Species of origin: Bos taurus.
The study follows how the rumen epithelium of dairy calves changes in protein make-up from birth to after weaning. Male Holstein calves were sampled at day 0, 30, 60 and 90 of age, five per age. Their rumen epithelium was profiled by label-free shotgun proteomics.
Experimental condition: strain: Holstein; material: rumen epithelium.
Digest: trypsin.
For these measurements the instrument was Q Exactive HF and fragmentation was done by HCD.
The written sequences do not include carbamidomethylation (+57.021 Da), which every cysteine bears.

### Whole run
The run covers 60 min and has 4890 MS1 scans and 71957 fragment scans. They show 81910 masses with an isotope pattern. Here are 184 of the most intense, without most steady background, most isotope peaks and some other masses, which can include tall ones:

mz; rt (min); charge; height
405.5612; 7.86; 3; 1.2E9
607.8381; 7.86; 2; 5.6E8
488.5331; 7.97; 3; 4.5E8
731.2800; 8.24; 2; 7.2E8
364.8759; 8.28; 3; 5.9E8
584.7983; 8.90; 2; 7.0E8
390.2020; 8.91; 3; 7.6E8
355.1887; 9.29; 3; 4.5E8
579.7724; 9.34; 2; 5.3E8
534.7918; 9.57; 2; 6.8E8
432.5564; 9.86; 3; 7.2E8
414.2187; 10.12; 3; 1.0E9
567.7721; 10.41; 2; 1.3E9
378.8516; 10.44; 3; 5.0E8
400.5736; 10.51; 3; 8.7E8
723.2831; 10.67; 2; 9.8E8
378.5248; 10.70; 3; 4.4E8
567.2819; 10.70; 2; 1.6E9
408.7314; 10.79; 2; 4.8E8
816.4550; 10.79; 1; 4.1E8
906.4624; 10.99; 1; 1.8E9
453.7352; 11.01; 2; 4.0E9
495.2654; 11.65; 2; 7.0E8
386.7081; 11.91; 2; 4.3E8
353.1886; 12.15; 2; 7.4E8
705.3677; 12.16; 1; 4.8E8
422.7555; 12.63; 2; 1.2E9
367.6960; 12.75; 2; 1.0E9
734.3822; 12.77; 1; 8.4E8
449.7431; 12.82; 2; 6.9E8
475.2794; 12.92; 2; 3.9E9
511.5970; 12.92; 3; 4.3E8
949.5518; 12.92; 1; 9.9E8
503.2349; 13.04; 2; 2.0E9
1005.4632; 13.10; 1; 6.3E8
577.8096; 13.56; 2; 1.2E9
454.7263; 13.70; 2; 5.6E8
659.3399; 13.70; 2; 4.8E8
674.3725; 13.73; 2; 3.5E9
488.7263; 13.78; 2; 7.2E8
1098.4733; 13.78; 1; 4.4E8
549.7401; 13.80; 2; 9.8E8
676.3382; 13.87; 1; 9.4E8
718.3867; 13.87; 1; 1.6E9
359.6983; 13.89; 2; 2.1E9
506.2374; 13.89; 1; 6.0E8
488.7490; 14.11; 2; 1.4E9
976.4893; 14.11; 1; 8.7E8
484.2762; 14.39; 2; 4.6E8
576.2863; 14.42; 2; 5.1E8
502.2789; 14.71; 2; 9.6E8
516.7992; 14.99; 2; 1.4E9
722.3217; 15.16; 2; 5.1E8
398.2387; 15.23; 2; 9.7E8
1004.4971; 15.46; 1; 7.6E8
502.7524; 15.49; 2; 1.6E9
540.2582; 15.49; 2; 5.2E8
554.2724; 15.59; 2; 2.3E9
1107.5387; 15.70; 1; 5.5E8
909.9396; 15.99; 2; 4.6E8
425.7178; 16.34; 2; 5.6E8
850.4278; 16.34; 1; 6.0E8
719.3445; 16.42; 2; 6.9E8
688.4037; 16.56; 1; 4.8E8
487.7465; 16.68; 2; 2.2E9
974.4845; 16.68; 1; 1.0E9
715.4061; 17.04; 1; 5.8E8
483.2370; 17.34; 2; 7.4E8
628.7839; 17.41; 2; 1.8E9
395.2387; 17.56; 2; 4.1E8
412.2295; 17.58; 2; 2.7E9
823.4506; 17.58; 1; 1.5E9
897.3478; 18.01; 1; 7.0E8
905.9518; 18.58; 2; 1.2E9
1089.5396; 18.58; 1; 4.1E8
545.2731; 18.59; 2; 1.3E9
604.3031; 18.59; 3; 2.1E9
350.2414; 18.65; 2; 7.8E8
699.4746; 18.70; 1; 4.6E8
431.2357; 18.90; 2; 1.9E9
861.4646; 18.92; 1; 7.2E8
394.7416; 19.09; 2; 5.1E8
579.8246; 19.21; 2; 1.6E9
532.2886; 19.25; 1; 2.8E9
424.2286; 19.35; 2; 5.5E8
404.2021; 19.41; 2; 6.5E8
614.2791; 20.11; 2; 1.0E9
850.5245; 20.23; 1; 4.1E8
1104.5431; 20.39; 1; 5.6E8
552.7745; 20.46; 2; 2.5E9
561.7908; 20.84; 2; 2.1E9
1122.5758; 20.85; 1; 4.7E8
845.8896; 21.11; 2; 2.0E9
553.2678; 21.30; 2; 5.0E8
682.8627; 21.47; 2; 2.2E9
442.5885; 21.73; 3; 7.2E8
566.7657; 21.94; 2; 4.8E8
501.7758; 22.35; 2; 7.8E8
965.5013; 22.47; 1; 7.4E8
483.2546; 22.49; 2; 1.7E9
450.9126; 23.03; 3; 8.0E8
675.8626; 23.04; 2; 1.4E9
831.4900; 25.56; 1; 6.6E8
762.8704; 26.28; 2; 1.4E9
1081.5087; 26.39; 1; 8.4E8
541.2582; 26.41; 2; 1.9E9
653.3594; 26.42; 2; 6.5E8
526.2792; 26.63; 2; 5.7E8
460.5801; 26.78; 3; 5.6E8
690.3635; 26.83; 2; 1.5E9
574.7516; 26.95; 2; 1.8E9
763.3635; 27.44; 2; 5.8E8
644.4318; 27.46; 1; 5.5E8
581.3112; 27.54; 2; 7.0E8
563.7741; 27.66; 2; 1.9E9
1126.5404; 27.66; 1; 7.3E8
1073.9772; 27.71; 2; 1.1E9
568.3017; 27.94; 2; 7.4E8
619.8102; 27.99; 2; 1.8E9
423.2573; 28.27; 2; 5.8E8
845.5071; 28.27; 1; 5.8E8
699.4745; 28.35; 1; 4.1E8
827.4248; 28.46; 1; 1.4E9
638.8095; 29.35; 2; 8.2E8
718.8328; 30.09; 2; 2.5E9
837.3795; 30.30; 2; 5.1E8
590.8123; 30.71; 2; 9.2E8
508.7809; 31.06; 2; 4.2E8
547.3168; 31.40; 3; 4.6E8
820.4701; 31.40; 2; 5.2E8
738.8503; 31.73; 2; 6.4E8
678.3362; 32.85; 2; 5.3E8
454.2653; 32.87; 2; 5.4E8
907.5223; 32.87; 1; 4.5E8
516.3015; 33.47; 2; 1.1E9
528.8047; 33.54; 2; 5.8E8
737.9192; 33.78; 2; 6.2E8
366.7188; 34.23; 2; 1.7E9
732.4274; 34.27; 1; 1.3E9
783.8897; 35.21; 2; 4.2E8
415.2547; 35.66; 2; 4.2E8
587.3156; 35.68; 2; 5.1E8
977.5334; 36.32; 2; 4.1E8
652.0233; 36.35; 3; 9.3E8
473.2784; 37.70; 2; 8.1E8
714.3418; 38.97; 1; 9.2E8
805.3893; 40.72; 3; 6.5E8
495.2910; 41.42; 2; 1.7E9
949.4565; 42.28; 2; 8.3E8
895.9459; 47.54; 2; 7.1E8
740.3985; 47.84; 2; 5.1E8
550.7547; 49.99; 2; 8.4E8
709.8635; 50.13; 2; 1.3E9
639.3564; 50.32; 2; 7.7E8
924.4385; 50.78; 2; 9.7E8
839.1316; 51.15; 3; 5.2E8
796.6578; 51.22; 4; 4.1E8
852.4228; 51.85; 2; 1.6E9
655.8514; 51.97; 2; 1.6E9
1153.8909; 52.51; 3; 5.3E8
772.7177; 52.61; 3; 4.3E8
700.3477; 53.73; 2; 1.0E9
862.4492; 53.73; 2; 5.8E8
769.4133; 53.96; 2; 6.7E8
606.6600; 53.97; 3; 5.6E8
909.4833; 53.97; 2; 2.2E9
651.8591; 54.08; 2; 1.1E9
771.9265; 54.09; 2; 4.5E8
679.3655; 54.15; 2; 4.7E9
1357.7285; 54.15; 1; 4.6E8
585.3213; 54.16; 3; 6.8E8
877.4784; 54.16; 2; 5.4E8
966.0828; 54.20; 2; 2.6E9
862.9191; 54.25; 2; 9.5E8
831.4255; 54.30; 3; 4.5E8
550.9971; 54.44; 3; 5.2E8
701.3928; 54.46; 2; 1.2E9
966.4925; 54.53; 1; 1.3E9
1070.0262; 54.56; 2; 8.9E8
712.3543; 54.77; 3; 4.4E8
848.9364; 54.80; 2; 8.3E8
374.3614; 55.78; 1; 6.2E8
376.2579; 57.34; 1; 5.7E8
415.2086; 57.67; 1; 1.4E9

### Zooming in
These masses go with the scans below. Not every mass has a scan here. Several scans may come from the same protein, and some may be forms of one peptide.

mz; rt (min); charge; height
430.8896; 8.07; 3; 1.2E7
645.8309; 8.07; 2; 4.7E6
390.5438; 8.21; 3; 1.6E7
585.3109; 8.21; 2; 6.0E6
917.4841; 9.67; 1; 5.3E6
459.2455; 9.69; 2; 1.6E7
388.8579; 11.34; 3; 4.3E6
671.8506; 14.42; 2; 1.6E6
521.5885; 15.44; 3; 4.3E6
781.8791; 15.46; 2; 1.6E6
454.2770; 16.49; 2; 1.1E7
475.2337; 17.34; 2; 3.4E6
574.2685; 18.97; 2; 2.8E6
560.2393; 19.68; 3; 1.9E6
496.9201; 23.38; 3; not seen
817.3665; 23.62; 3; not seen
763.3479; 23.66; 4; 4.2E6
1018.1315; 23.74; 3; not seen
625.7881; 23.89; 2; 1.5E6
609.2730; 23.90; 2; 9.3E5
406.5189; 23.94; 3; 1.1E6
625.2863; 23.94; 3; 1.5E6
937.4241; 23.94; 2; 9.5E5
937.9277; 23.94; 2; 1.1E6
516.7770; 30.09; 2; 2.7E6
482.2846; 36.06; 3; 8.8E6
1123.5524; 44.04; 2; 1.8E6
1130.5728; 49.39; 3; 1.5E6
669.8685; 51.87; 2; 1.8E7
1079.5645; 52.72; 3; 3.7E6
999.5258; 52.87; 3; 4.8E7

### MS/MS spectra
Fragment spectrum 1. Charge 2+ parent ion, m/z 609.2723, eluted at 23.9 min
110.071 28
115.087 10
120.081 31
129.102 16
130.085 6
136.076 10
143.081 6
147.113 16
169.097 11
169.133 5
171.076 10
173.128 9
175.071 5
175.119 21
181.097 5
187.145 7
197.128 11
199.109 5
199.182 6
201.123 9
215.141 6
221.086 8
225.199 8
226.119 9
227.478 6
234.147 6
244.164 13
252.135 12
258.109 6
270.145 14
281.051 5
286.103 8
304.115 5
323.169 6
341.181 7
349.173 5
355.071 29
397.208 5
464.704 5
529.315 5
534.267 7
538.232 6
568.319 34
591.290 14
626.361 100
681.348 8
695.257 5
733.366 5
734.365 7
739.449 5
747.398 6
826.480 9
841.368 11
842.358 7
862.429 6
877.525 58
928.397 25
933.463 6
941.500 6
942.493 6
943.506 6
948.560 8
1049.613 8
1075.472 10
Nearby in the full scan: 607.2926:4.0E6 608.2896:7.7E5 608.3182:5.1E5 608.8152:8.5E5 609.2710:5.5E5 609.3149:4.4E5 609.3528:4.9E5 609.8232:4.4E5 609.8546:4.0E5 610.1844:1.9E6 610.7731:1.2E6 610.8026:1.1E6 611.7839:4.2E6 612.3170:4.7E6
Marked peaks: 110.07 imm. H; 115.09 a2; 120.08 imm. F; 129.10 y1-H2O; 130.09 y1-NH3; 136.08 imm. Y; 143.08 b2; 147.11 y1; 234.15 y2; 397.21 y3; 464.70 y7++; 534.27 y4; 538.23 y8++; 841.37 y6; 928.40 y7; 1075.47 y8
Sequence: AAFSCFHYSK [confident, 99%]

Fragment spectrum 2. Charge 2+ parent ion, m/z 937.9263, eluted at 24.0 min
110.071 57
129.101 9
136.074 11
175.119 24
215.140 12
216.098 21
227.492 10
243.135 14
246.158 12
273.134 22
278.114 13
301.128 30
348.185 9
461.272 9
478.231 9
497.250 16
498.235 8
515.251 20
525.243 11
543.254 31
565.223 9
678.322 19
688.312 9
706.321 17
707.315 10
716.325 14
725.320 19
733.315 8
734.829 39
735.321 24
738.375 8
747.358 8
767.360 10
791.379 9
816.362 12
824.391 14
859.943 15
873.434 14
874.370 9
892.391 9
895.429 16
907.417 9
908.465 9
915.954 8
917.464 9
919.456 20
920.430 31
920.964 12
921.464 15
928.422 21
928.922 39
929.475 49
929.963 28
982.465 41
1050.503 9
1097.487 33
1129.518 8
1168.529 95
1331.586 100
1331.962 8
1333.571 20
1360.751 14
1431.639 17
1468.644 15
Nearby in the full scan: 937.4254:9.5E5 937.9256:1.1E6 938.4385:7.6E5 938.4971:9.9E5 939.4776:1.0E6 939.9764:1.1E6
Marked peaks: 110.07 imm. H; 136.07 imm. Y; 175.12 y1; 215.14 a2; 243.14 b2; 273.13 internal-YH-CO; 301.13 internal-YH; 525.24 b4-H2O; 543.25 b4; 678.32 a5; 688.31 b5-H2O; 706.32 b5; 707.32 y6-H2O; 725.32 y6; 734.83 y13++; 816.36 y14++; 824.39 y7; 874.37 b7-H2O; 892.39 b7; 895.43 y8; 928.42 p-H2O++; 928.92 p-NH3++; 982.47 y9; 1097.49 y10; 1168.53 y11; 1331.59 y12; 1468.64 y13
Sequence: ELYHYADSAVTCTSTR via the M+1 peak [confident, 99%]

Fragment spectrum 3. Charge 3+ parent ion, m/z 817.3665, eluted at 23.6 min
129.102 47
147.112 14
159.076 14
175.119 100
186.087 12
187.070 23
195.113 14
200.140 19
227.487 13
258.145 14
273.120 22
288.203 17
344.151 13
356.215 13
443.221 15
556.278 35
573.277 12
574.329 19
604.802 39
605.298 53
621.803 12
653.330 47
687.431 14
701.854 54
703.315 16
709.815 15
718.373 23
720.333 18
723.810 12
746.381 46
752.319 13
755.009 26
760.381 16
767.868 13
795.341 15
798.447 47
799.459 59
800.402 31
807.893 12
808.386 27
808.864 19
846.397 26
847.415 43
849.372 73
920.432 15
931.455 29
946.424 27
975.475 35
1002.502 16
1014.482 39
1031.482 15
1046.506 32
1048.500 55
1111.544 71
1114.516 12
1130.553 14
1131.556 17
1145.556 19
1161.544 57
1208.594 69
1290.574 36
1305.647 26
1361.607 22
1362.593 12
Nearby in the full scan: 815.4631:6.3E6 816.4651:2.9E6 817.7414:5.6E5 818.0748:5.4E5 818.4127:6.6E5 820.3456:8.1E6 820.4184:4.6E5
Marked peaks: -
Sequence: no peptide assigned

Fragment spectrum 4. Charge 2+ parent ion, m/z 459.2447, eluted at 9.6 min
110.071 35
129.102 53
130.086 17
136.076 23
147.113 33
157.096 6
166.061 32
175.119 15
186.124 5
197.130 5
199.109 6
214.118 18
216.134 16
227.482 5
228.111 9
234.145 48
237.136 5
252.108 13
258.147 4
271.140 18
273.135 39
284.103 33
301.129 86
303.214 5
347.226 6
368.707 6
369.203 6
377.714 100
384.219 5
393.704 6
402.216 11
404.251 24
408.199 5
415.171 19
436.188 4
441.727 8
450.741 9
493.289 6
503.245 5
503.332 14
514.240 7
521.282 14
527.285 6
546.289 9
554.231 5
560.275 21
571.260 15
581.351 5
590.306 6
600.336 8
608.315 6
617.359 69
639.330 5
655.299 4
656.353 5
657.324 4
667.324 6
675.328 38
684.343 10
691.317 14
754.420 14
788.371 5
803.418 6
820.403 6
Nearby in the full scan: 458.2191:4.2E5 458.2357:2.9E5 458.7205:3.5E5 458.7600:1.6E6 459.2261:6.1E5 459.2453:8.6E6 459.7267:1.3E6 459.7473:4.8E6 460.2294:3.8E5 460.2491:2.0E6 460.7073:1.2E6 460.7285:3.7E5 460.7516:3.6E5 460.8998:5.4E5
Marked peaks: 110.07 imm. H; 129.10 y1-H2O; 130.09 y1-NH3; 136.08 imm. Y; 147.11 y1; 157.10 internal-VG; 186.12 internal-NV-CO; 214.12 internal-NV; 216.13 y2-H2O; 234.15 y2; 252.11 internal-HN; 258.15 internal-GLS; 271.14 internal-NVG; 273.14 a2; 301.13 b2; 347.23 y3; 368.71 y7-H2O++; 369.20 y7-NH3++; 377.71 y7++; 404.25 y4; 408.20 internal-HNVG; 415.17 b3; 514.24 b4; 554.23 b5-NH3; 571.26 b5; 600.34 y6-NH3; 617.36 y6; 656.35 a6; 667.32 b6-NH3; 684.34 b6; 754.42 y7
Sequence: YHNVGLSK [confident, 99%]

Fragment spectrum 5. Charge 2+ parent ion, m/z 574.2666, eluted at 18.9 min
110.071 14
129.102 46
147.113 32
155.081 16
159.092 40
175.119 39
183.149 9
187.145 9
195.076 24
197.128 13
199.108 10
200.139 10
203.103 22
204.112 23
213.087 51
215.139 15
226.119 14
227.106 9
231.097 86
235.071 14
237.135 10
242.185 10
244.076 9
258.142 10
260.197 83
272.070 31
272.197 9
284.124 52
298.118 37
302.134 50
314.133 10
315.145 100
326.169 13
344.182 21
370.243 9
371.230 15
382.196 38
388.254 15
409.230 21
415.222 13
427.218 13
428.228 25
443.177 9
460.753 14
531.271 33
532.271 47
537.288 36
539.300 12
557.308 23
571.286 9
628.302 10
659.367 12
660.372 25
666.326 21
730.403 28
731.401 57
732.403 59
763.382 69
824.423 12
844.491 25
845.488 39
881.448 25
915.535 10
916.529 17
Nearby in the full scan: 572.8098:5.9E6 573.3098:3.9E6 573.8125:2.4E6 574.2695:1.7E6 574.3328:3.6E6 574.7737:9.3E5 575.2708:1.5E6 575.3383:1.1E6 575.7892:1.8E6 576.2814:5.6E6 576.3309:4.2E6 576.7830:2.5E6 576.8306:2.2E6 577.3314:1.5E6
Marked peaks: 110.07 imm. H; 175.12 y1; 244.08 a2; 272.07 b2; 382.20 y7++; 409.23 y3; 537.29 y5; 666.33 y6; 763.38 y7
Sequence: (-17.03)-QCLPEGAPHR [confident, 99%]

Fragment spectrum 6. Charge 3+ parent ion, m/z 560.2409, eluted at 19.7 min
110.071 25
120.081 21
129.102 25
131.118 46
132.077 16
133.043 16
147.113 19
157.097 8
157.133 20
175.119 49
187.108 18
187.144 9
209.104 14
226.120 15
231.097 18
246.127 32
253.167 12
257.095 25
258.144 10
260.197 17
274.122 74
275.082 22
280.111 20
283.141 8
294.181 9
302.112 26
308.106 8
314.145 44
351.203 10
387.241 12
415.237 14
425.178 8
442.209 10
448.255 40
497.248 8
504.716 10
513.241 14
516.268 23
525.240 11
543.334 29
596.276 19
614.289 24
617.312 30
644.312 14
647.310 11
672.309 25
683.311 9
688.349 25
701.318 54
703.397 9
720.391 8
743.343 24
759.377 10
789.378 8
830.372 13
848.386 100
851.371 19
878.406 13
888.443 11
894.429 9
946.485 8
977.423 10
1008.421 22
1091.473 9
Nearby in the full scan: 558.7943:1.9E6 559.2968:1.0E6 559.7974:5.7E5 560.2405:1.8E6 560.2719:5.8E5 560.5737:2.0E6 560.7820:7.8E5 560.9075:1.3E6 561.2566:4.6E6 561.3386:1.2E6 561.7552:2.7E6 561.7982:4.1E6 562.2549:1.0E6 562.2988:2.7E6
Marked peaks: 110.07 imm. H; 120.08 imm. F; 133.04 imm. C(cam); 175.12 y1; 275.08 b2; 516.27 y4; 617.31 y5; 688.35 y6; 830.37 y7-H2O; 848.39 y7; 977.42 y8; 1091.47 y9
Sequence: NCVDVNECATGFHR [confident, 99%]

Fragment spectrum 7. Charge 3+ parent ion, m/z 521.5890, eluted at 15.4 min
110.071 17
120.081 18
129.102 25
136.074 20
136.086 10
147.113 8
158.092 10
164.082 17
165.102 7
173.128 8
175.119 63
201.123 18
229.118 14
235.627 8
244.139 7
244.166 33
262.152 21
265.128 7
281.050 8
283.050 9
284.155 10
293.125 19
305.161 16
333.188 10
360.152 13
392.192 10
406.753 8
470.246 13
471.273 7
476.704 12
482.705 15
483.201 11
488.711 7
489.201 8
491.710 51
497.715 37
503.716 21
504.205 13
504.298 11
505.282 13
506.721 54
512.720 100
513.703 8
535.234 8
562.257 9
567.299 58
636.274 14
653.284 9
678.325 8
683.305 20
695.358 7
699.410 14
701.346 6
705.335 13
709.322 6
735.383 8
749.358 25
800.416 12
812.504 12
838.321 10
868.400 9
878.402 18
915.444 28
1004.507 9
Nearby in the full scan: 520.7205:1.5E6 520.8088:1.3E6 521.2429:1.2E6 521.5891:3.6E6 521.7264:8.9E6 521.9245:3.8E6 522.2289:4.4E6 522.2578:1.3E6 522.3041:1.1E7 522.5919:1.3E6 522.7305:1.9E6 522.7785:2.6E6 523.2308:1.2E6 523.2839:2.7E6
Marked peaks: 110.07 imm. H; 136.07 imm. Y; 158.09 y1-NH3; 175.12 y1; 235.63 y4++; 284.16 y5++; 333.19 y3; 470.25 y4; 535.23 b5; 567.30 y5; 678.33 y6-NH3; 695.36 y6; 705.34 b7; 709.32 y13-NH3++; 868.40 b8; 915.44 y8
Sequence: KGSMMIGYQPHGTR [confident, 99%]

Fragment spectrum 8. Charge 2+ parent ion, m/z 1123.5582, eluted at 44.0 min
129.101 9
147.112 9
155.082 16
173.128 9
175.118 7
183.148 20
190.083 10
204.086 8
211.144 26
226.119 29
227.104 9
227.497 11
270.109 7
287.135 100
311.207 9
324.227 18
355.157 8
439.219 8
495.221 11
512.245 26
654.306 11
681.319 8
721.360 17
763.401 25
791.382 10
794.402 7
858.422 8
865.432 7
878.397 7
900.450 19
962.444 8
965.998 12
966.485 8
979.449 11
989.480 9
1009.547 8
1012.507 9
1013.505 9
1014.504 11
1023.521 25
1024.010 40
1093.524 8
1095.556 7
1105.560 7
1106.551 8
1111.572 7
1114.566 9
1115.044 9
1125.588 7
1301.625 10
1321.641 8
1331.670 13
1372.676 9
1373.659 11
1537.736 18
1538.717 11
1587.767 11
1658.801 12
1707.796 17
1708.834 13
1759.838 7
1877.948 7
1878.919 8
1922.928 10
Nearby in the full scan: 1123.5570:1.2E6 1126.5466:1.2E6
Marked peaks: 129.10 y1-H2O; 147.11 y1; 173.13 a2; 226.12 internal-PAG; 654.31 y6; 791.38 y7; 878.40 y8; 966.00 y19-H2O++; 966.49 y19-NH3++; 979.45 y9; 1014.50 y20-H2O++; 1023.52 y20++; 1114.57 p-H2O++; 1115.04 p-NH3++; 1321.64 y12; 1537.74 y14; 1707.80 y16; 1877.95 y18
Sequence: SLPAGLGLSETQITSHGFDSTK [fairly confident, 90%]

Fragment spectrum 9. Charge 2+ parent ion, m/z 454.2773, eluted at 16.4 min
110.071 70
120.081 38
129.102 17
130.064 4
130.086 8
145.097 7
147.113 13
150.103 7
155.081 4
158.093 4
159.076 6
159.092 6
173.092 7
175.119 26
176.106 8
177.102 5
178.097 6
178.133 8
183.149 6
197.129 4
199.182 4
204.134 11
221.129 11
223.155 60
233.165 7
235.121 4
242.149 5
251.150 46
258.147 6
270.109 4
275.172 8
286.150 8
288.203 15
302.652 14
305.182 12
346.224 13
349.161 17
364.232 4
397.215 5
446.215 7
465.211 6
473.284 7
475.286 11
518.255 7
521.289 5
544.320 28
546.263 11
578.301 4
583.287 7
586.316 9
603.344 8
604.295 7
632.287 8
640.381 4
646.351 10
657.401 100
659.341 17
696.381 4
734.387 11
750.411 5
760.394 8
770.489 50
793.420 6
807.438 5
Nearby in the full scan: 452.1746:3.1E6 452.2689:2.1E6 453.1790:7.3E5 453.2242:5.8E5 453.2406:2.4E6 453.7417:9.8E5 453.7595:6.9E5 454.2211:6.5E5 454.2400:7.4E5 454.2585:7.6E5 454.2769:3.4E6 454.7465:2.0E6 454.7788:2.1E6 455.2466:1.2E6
Marked peaks: 110.07 imm. H; 158.09 y1-NH3; 175.12 y1; 223.16 a2; 242.15 internal-IQ; 251.15 b2; 286.15 y2-NH3; 346.22 b3-H2O; 364.23 b3; 473.28 y4; 544.32 y5; 640.38 y6-NH3; 657.40 y6; 770.49 y7
Sequence: HLLAGIQR [confident, 99%]

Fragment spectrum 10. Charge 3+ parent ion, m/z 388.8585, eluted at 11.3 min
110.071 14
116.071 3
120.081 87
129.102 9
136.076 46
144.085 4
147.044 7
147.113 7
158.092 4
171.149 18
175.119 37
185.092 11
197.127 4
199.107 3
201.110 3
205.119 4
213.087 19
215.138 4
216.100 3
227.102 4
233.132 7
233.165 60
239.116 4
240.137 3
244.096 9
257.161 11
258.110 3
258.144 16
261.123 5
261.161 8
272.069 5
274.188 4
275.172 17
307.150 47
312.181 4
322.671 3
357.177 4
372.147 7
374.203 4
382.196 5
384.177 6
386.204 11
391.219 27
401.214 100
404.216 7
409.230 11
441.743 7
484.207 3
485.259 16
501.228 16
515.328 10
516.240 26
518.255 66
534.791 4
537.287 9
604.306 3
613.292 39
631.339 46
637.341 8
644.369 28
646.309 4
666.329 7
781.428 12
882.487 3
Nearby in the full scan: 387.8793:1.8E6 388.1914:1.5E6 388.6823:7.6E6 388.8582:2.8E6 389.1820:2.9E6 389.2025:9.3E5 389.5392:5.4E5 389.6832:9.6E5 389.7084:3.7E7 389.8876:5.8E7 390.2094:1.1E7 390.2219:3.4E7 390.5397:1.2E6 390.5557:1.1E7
Against scan 5, this peptide measures about 17.04 Da heavier. Recurring here: scan 5's y1, y3, y5, y6 and y7++.
Marked peaks: 110.07 imm. H; 158.09 y1-NH3; 175.12 y1; 205.12 y3++; 272.07 b2-NH3; 312.18 y2; 382.20 y7++; 391.22 y3-H2O; 409.23 y3; 537.29 y5; 666.33 y6
Sequence: QCLPEGAPHR [fairly confident, 90%]

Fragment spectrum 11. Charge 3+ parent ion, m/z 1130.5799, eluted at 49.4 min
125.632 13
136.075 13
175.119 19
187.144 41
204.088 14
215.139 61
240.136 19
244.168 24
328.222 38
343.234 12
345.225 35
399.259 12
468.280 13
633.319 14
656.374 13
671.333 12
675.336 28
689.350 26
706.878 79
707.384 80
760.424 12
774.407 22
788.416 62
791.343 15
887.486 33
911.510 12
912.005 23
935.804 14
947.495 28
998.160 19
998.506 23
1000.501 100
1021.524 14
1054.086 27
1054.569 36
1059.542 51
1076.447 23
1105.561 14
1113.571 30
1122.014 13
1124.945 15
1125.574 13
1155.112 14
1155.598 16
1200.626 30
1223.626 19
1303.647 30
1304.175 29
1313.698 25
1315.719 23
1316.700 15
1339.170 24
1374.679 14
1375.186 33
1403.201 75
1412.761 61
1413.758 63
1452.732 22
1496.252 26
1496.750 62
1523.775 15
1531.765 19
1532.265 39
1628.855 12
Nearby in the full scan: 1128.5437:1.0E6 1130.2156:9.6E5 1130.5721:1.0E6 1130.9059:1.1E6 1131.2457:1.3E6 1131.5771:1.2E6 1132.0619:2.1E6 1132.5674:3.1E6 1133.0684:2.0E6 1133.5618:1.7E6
Marked peaks: 175.12 y1; 187.14 a2; 215.14 b2; 328.22 b3; 345.23 y3; 399.26 b4; 468.28 b5-H2O; 656.37 y6; 911.51 y17++; 912.01 y17++ isotope; 1054.09 y20++; 1059.54 y10; 1155.11 y22++; 1155.60 y11-NH3; 1200.63 b24-H2O++; 1223.63 y23++; 1303.65 y24++; 1339.17 y25++; 1374.68 y26++; 1375.19 y26++ isotope; 1403.20 y27++; 1452.73 y28++; 1496.25 y29++; 1496.75 y29++ isotope; 1531.77 y30++; 1532.27 y30++ isotope
Sequence: TLLASVGAACHSDLGDRPSPVLLSCGVPVDVAR [confident, 99%]

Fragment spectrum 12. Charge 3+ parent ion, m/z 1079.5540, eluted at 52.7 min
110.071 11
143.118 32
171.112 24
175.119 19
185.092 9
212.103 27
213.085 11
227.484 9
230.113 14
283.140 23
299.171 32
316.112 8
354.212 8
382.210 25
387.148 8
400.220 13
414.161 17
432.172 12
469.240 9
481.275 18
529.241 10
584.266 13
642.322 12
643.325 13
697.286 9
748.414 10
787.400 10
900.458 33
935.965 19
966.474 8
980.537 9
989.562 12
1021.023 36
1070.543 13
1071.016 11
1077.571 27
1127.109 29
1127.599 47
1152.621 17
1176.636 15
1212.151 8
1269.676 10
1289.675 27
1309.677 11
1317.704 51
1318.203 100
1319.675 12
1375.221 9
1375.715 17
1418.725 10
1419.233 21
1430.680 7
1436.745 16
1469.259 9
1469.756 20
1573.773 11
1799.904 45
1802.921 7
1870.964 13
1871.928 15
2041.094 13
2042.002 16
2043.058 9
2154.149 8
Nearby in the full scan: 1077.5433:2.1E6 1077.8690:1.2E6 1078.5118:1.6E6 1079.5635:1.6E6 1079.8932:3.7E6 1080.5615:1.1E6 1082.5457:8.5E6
Marked peaks: 110.07 imm. H; 143.12 a2; 171.11 b2; 175.12 y1; 212.10 internal-QT-H2O; 230.11 internal-QT; 299.17 b3; 382.21 b4-H2O; 400.22 b4; 432.17 internal-QTSD; 469.24 b5-H2O; 584.27 b6-H2O; 748.41 y6; 787.40 y12++; 900.46 y14++; 935.97 y15++; 989.56 y8; 1021.02 y17++; 1077.57 y18++; 1127.11 y19++; 1152.62 y9; 1176.64 y20++; 1212.15 y21++; 1269.68 y22++; 1289.68 y10; 1309.68 y23-NH3++; 1318.20 y23++; 1375.72 y24++; 1419.23 y25++; 1436.75 y11; 1469.76 y26++; 1573.77 y12; 1799.90 y14; 1870.96 y15; 2154.15 y18
Sequence: GIQTSDPN(+0.98)AVVIGLAPEHFHYQILNQAFR [fairly confident, 95%]

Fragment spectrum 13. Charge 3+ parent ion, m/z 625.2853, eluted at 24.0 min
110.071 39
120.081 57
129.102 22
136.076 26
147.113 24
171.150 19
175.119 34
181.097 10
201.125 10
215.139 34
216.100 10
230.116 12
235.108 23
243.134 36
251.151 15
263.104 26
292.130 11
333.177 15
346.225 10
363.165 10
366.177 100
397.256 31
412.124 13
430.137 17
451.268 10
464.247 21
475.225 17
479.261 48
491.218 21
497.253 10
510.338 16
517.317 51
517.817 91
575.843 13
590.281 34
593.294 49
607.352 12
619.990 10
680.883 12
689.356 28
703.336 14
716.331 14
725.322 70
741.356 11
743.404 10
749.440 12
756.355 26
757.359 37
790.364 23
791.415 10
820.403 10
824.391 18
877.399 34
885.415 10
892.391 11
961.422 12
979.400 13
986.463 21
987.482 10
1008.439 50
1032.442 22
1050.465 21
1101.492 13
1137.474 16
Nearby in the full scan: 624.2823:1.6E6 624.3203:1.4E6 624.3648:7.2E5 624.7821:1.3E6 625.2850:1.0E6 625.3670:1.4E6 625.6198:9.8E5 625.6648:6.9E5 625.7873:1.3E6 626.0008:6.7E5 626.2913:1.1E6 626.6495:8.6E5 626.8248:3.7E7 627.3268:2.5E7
Marked peaks: 110.07 imm. H; 136.08 imm. Y; 175.12 y1; 215.14 a2; 243.13 b2; 363.17 y6++; 464.25 y4; 725.32 y6; 824.39 y7; 892.39 b7; 1032.44 b9-H2O; 1050.47 b9
Sequence: ELYHYADSAVTCTSTR [fairly confident, 90%]
Likely interfering peptide: IEMSSLDGENR/2 at m/z 625.79, with 475.23 y4; 703.34 y6; 790.36 y7; 877.40 y8; 1008.44 y9

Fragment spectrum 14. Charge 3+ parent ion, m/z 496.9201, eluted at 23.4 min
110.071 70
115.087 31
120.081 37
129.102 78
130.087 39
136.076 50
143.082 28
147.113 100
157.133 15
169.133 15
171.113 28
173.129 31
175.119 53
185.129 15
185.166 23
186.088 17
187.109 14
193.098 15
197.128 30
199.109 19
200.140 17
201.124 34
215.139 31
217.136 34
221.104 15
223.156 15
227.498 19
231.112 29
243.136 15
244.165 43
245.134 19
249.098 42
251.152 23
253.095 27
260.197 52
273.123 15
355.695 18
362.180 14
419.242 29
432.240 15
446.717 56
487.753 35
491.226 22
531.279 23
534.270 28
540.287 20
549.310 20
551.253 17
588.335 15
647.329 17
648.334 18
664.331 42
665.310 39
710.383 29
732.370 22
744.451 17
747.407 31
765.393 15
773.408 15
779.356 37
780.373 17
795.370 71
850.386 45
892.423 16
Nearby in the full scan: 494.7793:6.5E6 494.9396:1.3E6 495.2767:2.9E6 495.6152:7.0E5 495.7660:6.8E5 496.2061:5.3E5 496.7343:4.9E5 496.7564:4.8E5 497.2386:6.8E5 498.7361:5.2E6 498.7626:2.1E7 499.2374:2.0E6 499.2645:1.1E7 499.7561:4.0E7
Marked peaks: 110.07 imm. H; 129.10 y1-H2O; 130.09 y1-NH3; 147.11 y1; 253.10 b2; 355.70 y6++; 551.25 b5; 664.33 b6; 710.38 y6; 779.36 b7
Sequence: DHLQGLDPSELHK [leaning, 70%]
Likely interfering peptide: AAANMDLMR/2 at m/z 496.74, with 143.08 b2; 175.12 y1; 419.24 y3; 534.27 y4; 665.31 y5; 850.39 y7

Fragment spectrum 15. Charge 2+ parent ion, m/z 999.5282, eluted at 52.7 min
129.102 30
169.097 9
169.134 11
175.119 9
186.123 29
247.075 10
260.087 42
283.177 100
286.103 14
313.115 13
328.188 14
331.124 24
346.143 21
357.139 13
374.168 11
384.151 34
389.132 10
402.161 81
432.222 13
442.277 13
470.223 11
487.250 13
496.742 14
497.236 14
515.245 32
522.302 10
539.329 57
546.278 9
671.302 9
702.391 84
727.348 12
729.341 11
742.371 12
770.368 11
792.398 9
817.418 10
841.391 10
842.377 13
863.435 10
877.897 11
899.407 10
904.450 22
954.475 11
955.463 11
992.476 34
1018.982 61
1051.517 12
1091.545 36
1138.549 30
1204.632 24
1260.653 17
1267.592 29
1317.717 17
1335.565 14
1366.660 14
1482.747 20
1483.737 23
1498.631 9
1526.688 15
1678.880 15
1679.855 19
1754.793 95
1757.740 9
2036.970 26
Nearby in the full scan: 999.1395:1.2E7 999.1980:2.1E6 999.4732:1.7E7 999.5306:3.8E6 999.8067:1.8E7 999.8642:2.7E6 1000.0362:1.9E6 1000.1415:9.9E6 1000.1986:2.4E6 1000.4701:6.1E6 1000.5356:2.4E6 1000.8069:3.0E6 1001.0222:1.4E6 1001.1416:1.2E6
Marked peaks: 129.10 y1-H2O; 169.10 b2; 955.46 b12; 1267.59 b16; 1366.66 b17
Sequence: APASGASAAAAEPAGSVERAKK via the M+1 peak [doubtful, 35%] or GSHGPLLPLPSRYRM(+15.99)GSR via the M+1 peak [doubtful, 15%]

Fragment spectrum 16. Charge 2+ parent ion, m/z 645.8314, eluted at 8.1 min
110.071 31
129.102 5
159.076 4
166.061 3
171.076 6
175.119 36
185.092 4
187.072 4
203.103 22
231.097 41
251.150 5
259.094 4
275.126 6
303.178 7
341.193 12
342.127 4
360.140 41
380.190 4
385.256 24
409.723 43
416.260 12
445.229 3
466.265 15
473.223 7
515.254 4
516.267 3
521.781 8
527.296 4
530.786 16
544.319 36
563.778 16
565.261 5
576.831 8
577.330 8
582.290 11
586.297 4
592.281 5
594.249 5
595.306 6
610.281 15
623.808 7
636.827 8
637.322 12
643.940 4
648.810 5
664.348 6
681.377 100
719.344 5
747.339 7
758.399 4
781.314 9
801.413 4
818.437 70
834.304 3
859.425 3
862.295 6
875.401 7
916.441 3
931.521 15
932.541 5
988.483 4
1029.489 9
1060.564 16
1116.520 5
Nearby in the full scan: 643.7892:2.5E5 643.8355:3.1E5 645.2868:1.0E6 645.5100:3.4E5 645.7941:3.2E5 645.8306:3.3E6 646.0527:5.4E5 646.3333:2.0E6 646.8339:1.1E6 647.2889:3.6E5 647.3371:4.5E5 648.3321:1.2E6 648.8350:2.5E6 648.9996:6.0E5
Marked peaks: 110.07 imm. H; 175.12 y1; 203.10 a2; 231.10 b2; 251.15 internal-IH; 259.09 internal-EE; 275.13 internal-HH; 303.18 y2; 341.19 y5++; 342.13 b3-H2O; 360.14 b3; 380.19 internal-EIH; 409.72 y6++; 416.26 y3; 445.23 a4; 466.27 y7++; 473.22 b4; 516.27 internal-IHHQ; 521.78 y8-H2O++; 527.30 y4-NH3; 530.79 y8++; 544.32 y4; 582.29 a5; 586.30 y9-H2O++; 595.31 y9++; 610.28 b5; 636.83 p-H2O++; 637.32 p-NH3++; 664.35 y5-NH3; 681.38 y5; 719.34 a6; 747.34 b6; 801.41 y6-NH3; 818.44 y6; 875.40 b7; 931.52 y7; 988.48 b8; 1060.56 y8
Sequence: TEEIHHQLQR [confident, 99%]

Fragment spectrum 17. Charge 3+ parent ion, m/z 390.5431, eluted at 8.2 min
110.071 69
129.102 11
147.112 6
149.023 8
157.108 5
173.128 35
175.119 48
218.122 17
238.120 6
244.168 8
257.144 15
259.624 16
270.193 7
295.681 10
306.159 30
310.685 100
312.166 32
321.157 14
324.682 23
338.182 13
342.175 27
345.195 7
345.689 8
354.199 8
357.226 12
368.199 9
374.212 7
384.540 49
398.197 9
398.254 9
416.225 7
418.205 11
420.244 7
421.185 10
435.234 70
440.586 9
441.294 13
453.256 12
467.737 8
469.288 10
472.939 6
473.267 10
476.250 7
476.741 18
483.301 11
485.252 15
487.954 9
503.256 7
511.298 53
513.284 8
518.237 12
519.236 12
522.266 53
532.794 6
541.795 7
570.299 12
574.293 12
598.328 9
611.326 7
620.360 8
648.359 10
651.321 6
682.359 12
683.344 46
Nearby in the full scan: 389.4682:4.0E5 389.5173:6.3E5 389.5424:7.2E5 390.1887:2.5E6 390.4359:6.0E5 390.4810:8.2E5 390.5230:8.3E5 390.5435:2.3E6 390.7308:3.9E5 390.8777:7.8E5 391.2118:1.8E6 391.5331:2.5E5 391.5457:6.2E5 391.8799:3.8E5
Marked peaks: 110.07 imm. H; 157.11 y1-H2O; 173.13 a2; 175.12 y1; 218.12 y3++; 270.19 internal-IR; 321.16 y2-NH3; 324.68 b6++; 338.18 y2; 357.23 b3; 368.20 b7++; 384.54 p-H2O+++; 398.20 y7-H2O++; 418.21 y3-NH3; 435.23 y3; 476.25 y8-H2O++; 476.74 y8-NH3++; 483.30 a5; 485.25 y8++; 511.30 b5; 522.27 y4; 532.79 y9-H2O++; 541.80 y9++; 620.36 a6; 648.36 b6
Sequence: SIRPGHSPYR [confident, 99%]

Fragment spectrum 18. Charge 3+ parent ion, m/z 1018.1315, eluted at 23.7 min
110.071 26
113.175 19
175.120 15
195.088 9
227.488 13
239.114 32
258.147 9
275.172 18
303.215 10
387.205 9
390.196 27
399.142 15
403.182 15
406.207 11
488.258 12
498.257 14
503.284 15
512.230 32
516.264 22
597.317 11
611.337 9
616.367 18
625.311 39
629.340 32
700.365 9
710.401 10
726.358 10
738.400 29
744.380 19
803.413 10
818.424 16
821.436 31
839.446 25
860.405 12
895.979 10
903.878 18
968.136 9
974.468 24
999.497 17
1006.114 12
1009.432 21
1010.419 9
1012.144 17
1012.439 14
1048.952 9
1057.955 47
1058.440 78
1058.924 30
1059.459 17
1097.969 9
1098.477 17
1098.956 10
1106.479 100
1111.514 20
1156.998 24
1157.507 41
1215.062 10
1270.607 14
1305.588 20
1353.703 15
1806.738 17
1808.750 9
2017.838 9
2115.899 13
Marked peaks: 110.07 imm. H; 175.12 y1; 195.09 internal-GH; 239.11 b2; 387.21 internal-CIL; 399.14 b3; 406.21 internal-PPPN; 488.26 internal-TCIL; 512.23 b4; 597.32 a5; 611.34 y6-H2O; 625.31 b5; 629.34 y6; 700.37 y7; 710.40 a6; 738.40 b6; 821.44 b7-H2O; 839.45 b7; 860.41 y8; 903.88 y16++; 1009.43 y18++; 1048.95 y19-H2O++; 1057.96 y19++; 1097.97 y20-NH3++; 1098.48 y20-NH3++ isotope; 1106.48 y20++; 1111.51 y10; 1157.00 y21++; 1157.51 y21++ isotope; 1305.59 y12; 1806.74 y16; 2017.84 y18
Sequence: HTCILITPPPNPCEDGHHNCAPASQAR via the M+2 peak [confident, 99%]

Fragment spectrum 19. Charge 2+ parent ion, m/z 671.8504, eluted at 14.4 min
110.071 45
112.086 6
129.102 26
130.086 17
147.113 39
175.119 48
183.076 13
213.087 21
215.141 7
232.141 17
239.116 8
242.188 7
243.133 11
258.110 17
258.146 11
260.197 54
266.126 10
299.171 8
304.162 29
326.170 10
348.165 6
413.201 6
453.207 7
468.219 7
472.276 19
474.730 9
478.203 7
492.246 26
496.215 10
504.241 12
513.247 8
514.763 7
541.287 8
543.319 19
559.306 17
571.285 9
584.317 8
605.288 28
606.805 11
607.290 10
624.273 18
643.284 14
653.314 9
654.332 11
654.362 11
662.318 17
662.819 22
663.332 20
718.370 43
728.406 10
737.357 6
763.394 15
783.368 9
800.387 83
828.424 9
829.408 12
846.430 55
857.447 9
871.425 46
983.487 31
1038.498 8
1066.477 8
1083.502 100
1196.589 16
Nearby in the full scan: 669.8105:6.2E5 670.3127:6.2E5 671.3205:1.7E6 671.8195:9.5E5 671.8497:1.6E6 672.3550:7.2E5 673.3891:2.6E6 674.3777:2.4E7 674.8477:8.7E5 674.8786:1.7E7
Marked peaks: 112.09 imm. R-NH3; 129.10 y1-H2O; 130.09 y1-NH3; 147.11 y1; 242.19 y2-H2O; 260.20 y2; 299.17 internal-LQG; 326.17 internal-PDL; 472.28 y4; 543.32 y5; 584.32 b5; 663.33 p-NH3++; 783.37 b7-NH3; 800.39 b7; 871.43 b8; 1066.48 b10-NH3; 1083.50 b10; 1196.59 b11
Sequence: RLQGETDAPDLK [fairly confident, 90%]

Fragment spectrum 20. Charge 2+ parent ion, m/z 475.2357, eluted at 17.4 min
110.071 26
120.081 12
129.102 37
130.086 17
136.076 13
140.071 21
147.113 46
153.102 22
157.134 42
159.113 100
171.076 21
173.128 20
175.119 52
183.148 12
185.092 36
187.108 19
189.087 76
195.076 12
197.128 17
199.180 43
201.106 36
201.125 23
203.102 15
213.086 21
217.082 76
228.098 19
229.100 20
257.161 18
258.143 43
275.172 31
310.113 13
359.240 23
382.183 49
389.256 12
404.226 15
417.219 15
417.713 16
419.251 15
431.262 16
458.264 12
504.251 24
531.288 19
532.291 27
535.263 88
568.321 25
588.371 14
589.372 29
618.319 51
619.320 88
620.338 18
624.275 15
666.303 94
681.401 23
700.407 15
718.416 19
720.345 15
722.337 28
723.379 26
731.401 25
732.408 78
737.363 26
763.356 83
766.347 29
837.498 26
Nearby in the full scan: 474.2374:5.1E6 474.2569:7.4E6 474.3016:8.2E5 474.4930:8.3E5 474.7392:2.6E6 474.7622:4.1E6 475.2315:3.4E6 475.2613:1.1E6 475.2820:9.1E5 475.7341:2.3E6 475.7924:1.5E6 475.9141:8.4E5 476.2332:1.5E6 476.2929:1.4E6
Marked peaks: 159.11 a2; 175.12 y1; 187.11 b2; 382.18 y6++; 404.23 y3; 535.26 y4; 666.30 y5; 763.36 y6
Sequence: SVPMMTQR [confident, 99%]
Likely interfering peptide: LGVLHVGQK/2 at m/z 475.79, with 147.11 y1; 275.17 y2; 431.26 y4; 568.32 y5; 681.40 y6; 837.50 y8

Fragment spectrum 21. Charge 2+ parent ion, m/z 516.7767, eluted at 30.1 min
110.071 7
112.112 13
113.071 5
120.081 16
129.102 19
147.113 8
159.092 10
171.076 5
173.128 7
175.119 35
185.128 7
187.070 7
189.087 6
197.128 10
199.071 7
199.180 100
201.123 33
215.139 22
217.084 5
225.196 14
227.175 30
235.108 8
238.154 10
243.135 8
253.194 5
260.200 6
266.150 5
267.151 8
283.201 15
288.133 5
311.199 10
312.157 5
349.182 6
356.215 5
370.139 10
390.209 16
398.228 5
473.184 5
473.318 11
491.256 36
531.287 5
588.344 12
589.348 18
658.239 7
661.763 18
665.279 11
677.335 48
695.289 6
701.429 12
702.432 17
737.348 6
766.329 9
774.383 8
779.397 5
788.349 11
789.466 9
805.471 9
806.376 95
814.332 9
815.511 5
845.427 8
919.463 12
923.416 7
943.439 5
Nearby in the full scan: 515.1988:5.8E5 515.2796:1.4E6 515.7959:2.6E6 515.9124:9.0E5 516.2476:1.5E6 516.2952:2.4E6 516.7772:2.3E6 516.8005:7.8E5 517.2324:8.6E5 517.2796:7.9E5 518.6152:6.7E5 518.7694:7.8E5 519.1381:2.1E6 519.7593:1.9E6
Marked peaks: 159.09 imm. W; 171.08 internal-TS-H2O; 175.12 y1; 189.09 internal-TS; 199.18 a2; 215.14 internal-IE-CO; 227.18 b2; 243.14 internal-IE; 288.13 internal-WT; 356.22 b3; 390.21 y4; 491.26 y5; 677.34 y6; 806.38 y7; 919.46 y8
Sequence: LIEWTSAGR [confident, 99%]

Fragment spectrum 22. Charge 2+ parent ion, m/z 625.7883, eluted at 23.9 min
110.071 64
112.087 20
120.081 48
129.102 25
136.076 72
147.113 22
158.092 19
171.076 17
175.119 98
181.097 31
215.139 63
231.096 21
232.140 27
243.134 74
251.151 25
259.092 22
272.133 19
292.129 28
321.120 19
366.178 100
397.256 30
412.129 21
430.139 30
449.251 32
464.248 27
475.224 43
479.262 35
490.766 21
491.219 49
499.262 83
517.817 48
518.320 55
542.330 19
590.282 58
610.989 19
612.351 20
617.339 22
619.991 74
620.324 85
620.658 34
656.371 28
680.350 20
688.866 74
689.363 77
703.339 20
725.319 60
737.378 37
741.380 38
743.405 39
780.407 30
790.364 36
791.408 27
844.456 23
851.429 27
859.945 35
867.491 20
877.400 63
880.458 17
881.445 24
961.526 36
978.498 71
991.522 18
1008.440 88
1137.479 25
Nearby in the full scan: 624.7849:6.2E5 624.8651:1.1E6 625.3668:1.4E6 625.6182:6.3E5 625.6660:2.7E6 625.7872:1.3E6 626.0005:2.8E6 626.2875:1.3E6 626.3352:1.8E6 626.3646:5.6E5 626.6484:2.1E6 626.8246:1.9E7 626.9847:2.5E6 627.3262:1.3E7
Marked peaks: 112.09 imm. R-NH3; 158.09 y1-NH3; 175.12 y1; 215.14 a2; 243.13 b2; 272.13 y2-NH3; 475.22 y4; 703.34 y6; 790.36 y7; 877.40 y8; 1008.44 y9; 1137.48 y10
Sequence: IEMSSLDGENR [confident, 99%]

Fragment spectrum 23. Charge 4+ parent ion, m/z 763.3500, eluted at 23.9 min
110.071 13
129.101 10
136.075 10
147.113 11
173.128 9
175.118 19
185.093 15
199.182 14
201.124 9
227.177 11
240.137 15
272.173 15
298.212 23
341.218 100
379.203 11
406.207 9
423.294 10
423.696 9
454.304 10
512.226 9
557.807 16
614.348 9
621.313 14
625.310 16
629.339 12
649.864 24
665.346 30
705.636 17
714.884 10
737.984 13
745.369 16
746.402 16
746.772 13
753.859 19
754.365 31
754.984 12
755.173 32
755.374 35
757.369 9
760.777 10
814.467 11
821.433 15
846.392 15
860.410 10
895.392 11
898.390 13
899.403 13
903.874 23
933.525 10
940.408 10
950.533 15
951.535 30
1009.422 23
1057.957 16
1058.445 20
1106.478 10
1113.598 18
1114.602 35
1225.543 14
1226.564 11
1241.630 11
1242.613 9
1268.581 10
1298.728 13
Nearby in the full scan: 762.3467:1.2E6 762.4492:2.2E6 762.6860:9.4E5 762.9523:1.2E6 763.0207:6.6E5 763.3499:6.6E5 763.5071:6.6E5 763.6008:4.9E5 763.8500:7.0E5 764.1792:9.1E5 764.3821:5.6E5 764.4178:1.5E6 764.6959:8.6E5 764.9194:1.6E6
Marked peaks: 110.07 imm. H; 175.12 y1; 512.23 b4; 625.31 b5; 629.34 y6; 705.64 y19+++; 737.98 y20+++; 821.43 b7-H2O; 860.41 y8; 903.87 y16++; 1009.42 y18++; 1057.96 y19++; 1106.48 y20++
Sequence: HTCILITPPPNPCEDGHHNCAPASQAR [fairly confident, 90%]

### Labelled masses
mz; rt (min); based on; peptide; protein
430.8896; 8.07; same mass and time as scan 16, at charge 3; TEEIHHQLQR; SERPINB13
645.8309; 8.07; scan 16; TEEIHHQLQR; SERPINB13
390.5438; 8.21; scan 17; SIRPGHSPYR; GANAB
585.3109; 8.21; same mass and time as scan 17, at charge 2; SIRPGHSPYR; GANAB
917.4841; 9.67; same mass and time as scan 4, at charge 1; YHNVGLSK; HNRNPD
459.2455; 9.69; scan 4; YHNVGLSK; HNRNPD
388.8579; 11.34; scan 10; QCLPEGAPHR; NID2
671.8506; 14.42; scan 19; RLQGETDAPDLK; NID2
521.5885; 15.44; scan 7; KGSMMIGYQPHGTR; CSAD
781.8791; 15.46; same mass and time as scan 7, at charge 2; KGSMMIGYQPHGTR; CSAD
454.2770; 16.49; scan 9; HLLAGIQR; CSAD
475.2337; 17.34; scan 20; SVPMMTQR; SERPINB13
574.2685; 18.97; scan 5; (-17.03)-QCLPEGAPHR; NID2
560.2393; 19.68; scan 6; NCVDVNECATGFHR; NID2
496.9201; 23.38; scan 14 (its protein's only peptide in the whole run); DHLQGLDPSELHK (uncertain); GPATCH8, if the peptide is right (rests on one peptide)
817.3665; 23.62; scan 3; not assigned; -
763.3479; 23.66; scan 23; HTCILITPPPNPCEDGHHNCAPASQAR; NID2
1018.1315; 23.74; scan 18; HTCILITPPPNPCEDGHHNCAPASQAR via the M+2 peak; NID2
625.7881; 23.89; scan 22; IEMSSLDGENR; NID2
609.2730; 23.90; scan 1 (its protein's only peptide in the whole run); AAFSCFHYSK; CHCHD4 (rests on one peptide)
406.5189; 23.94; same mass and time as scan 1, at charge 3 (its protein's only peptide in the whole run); AAFSCFHYSK; CHCHD4 (rests on one peptide)
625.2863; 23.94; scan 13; ELYHYADSAVTCTSTR; NID2
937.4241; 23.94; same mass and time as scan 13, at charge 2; ELYHYADSAVTCTSTR; NID2
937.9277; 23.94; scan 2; ELYHYADSAVTCTSTR via the M+1 peak; NID2
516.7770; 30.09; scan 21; LIEWTSAGR; SERPINB13
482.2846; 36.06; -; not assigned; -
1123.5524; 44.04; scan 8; SLPAGLGLSETQITSHGFDSTK; ARFIP1
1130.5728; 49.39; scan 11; TLLASVGAACHSDLGDRPSPVLLSCGVPVDVAR; SCLY
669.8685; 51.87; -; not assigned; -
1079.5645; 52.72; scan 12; GIQTSDPN(+0.98)AVVIGLAPEHFHYQILNQAFR; HDHD2
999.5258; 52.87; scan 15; APASGASAAAAEPAGSVERAKK via the M+1 peak (only a guess); -

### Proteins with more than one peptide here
- Scans 2, 5, 6, 10, 13, 18, 19, 22 and 23: 6 peptides of Nidogen-2 (NID2, A7E306). These scans cover residues 387-398, 531-540, 677-692, 807-820, 849-875 and 1186-1196 of its 1305 residues.
- Scans 7 and 9: 2 peptides of Cysteine sulfinic acid decarboxylase (CSAD, A0AAA9T8U5). These scans cover residues 308-315 and 468-481 of its 513 residues.
- Scans 16, 20 and 21: 3 peptides of Serpin family B member 13 (SERPINB13, E1BIP8). These scans cover residues 80-89, 211-218 and 268-276 of its 384 residues.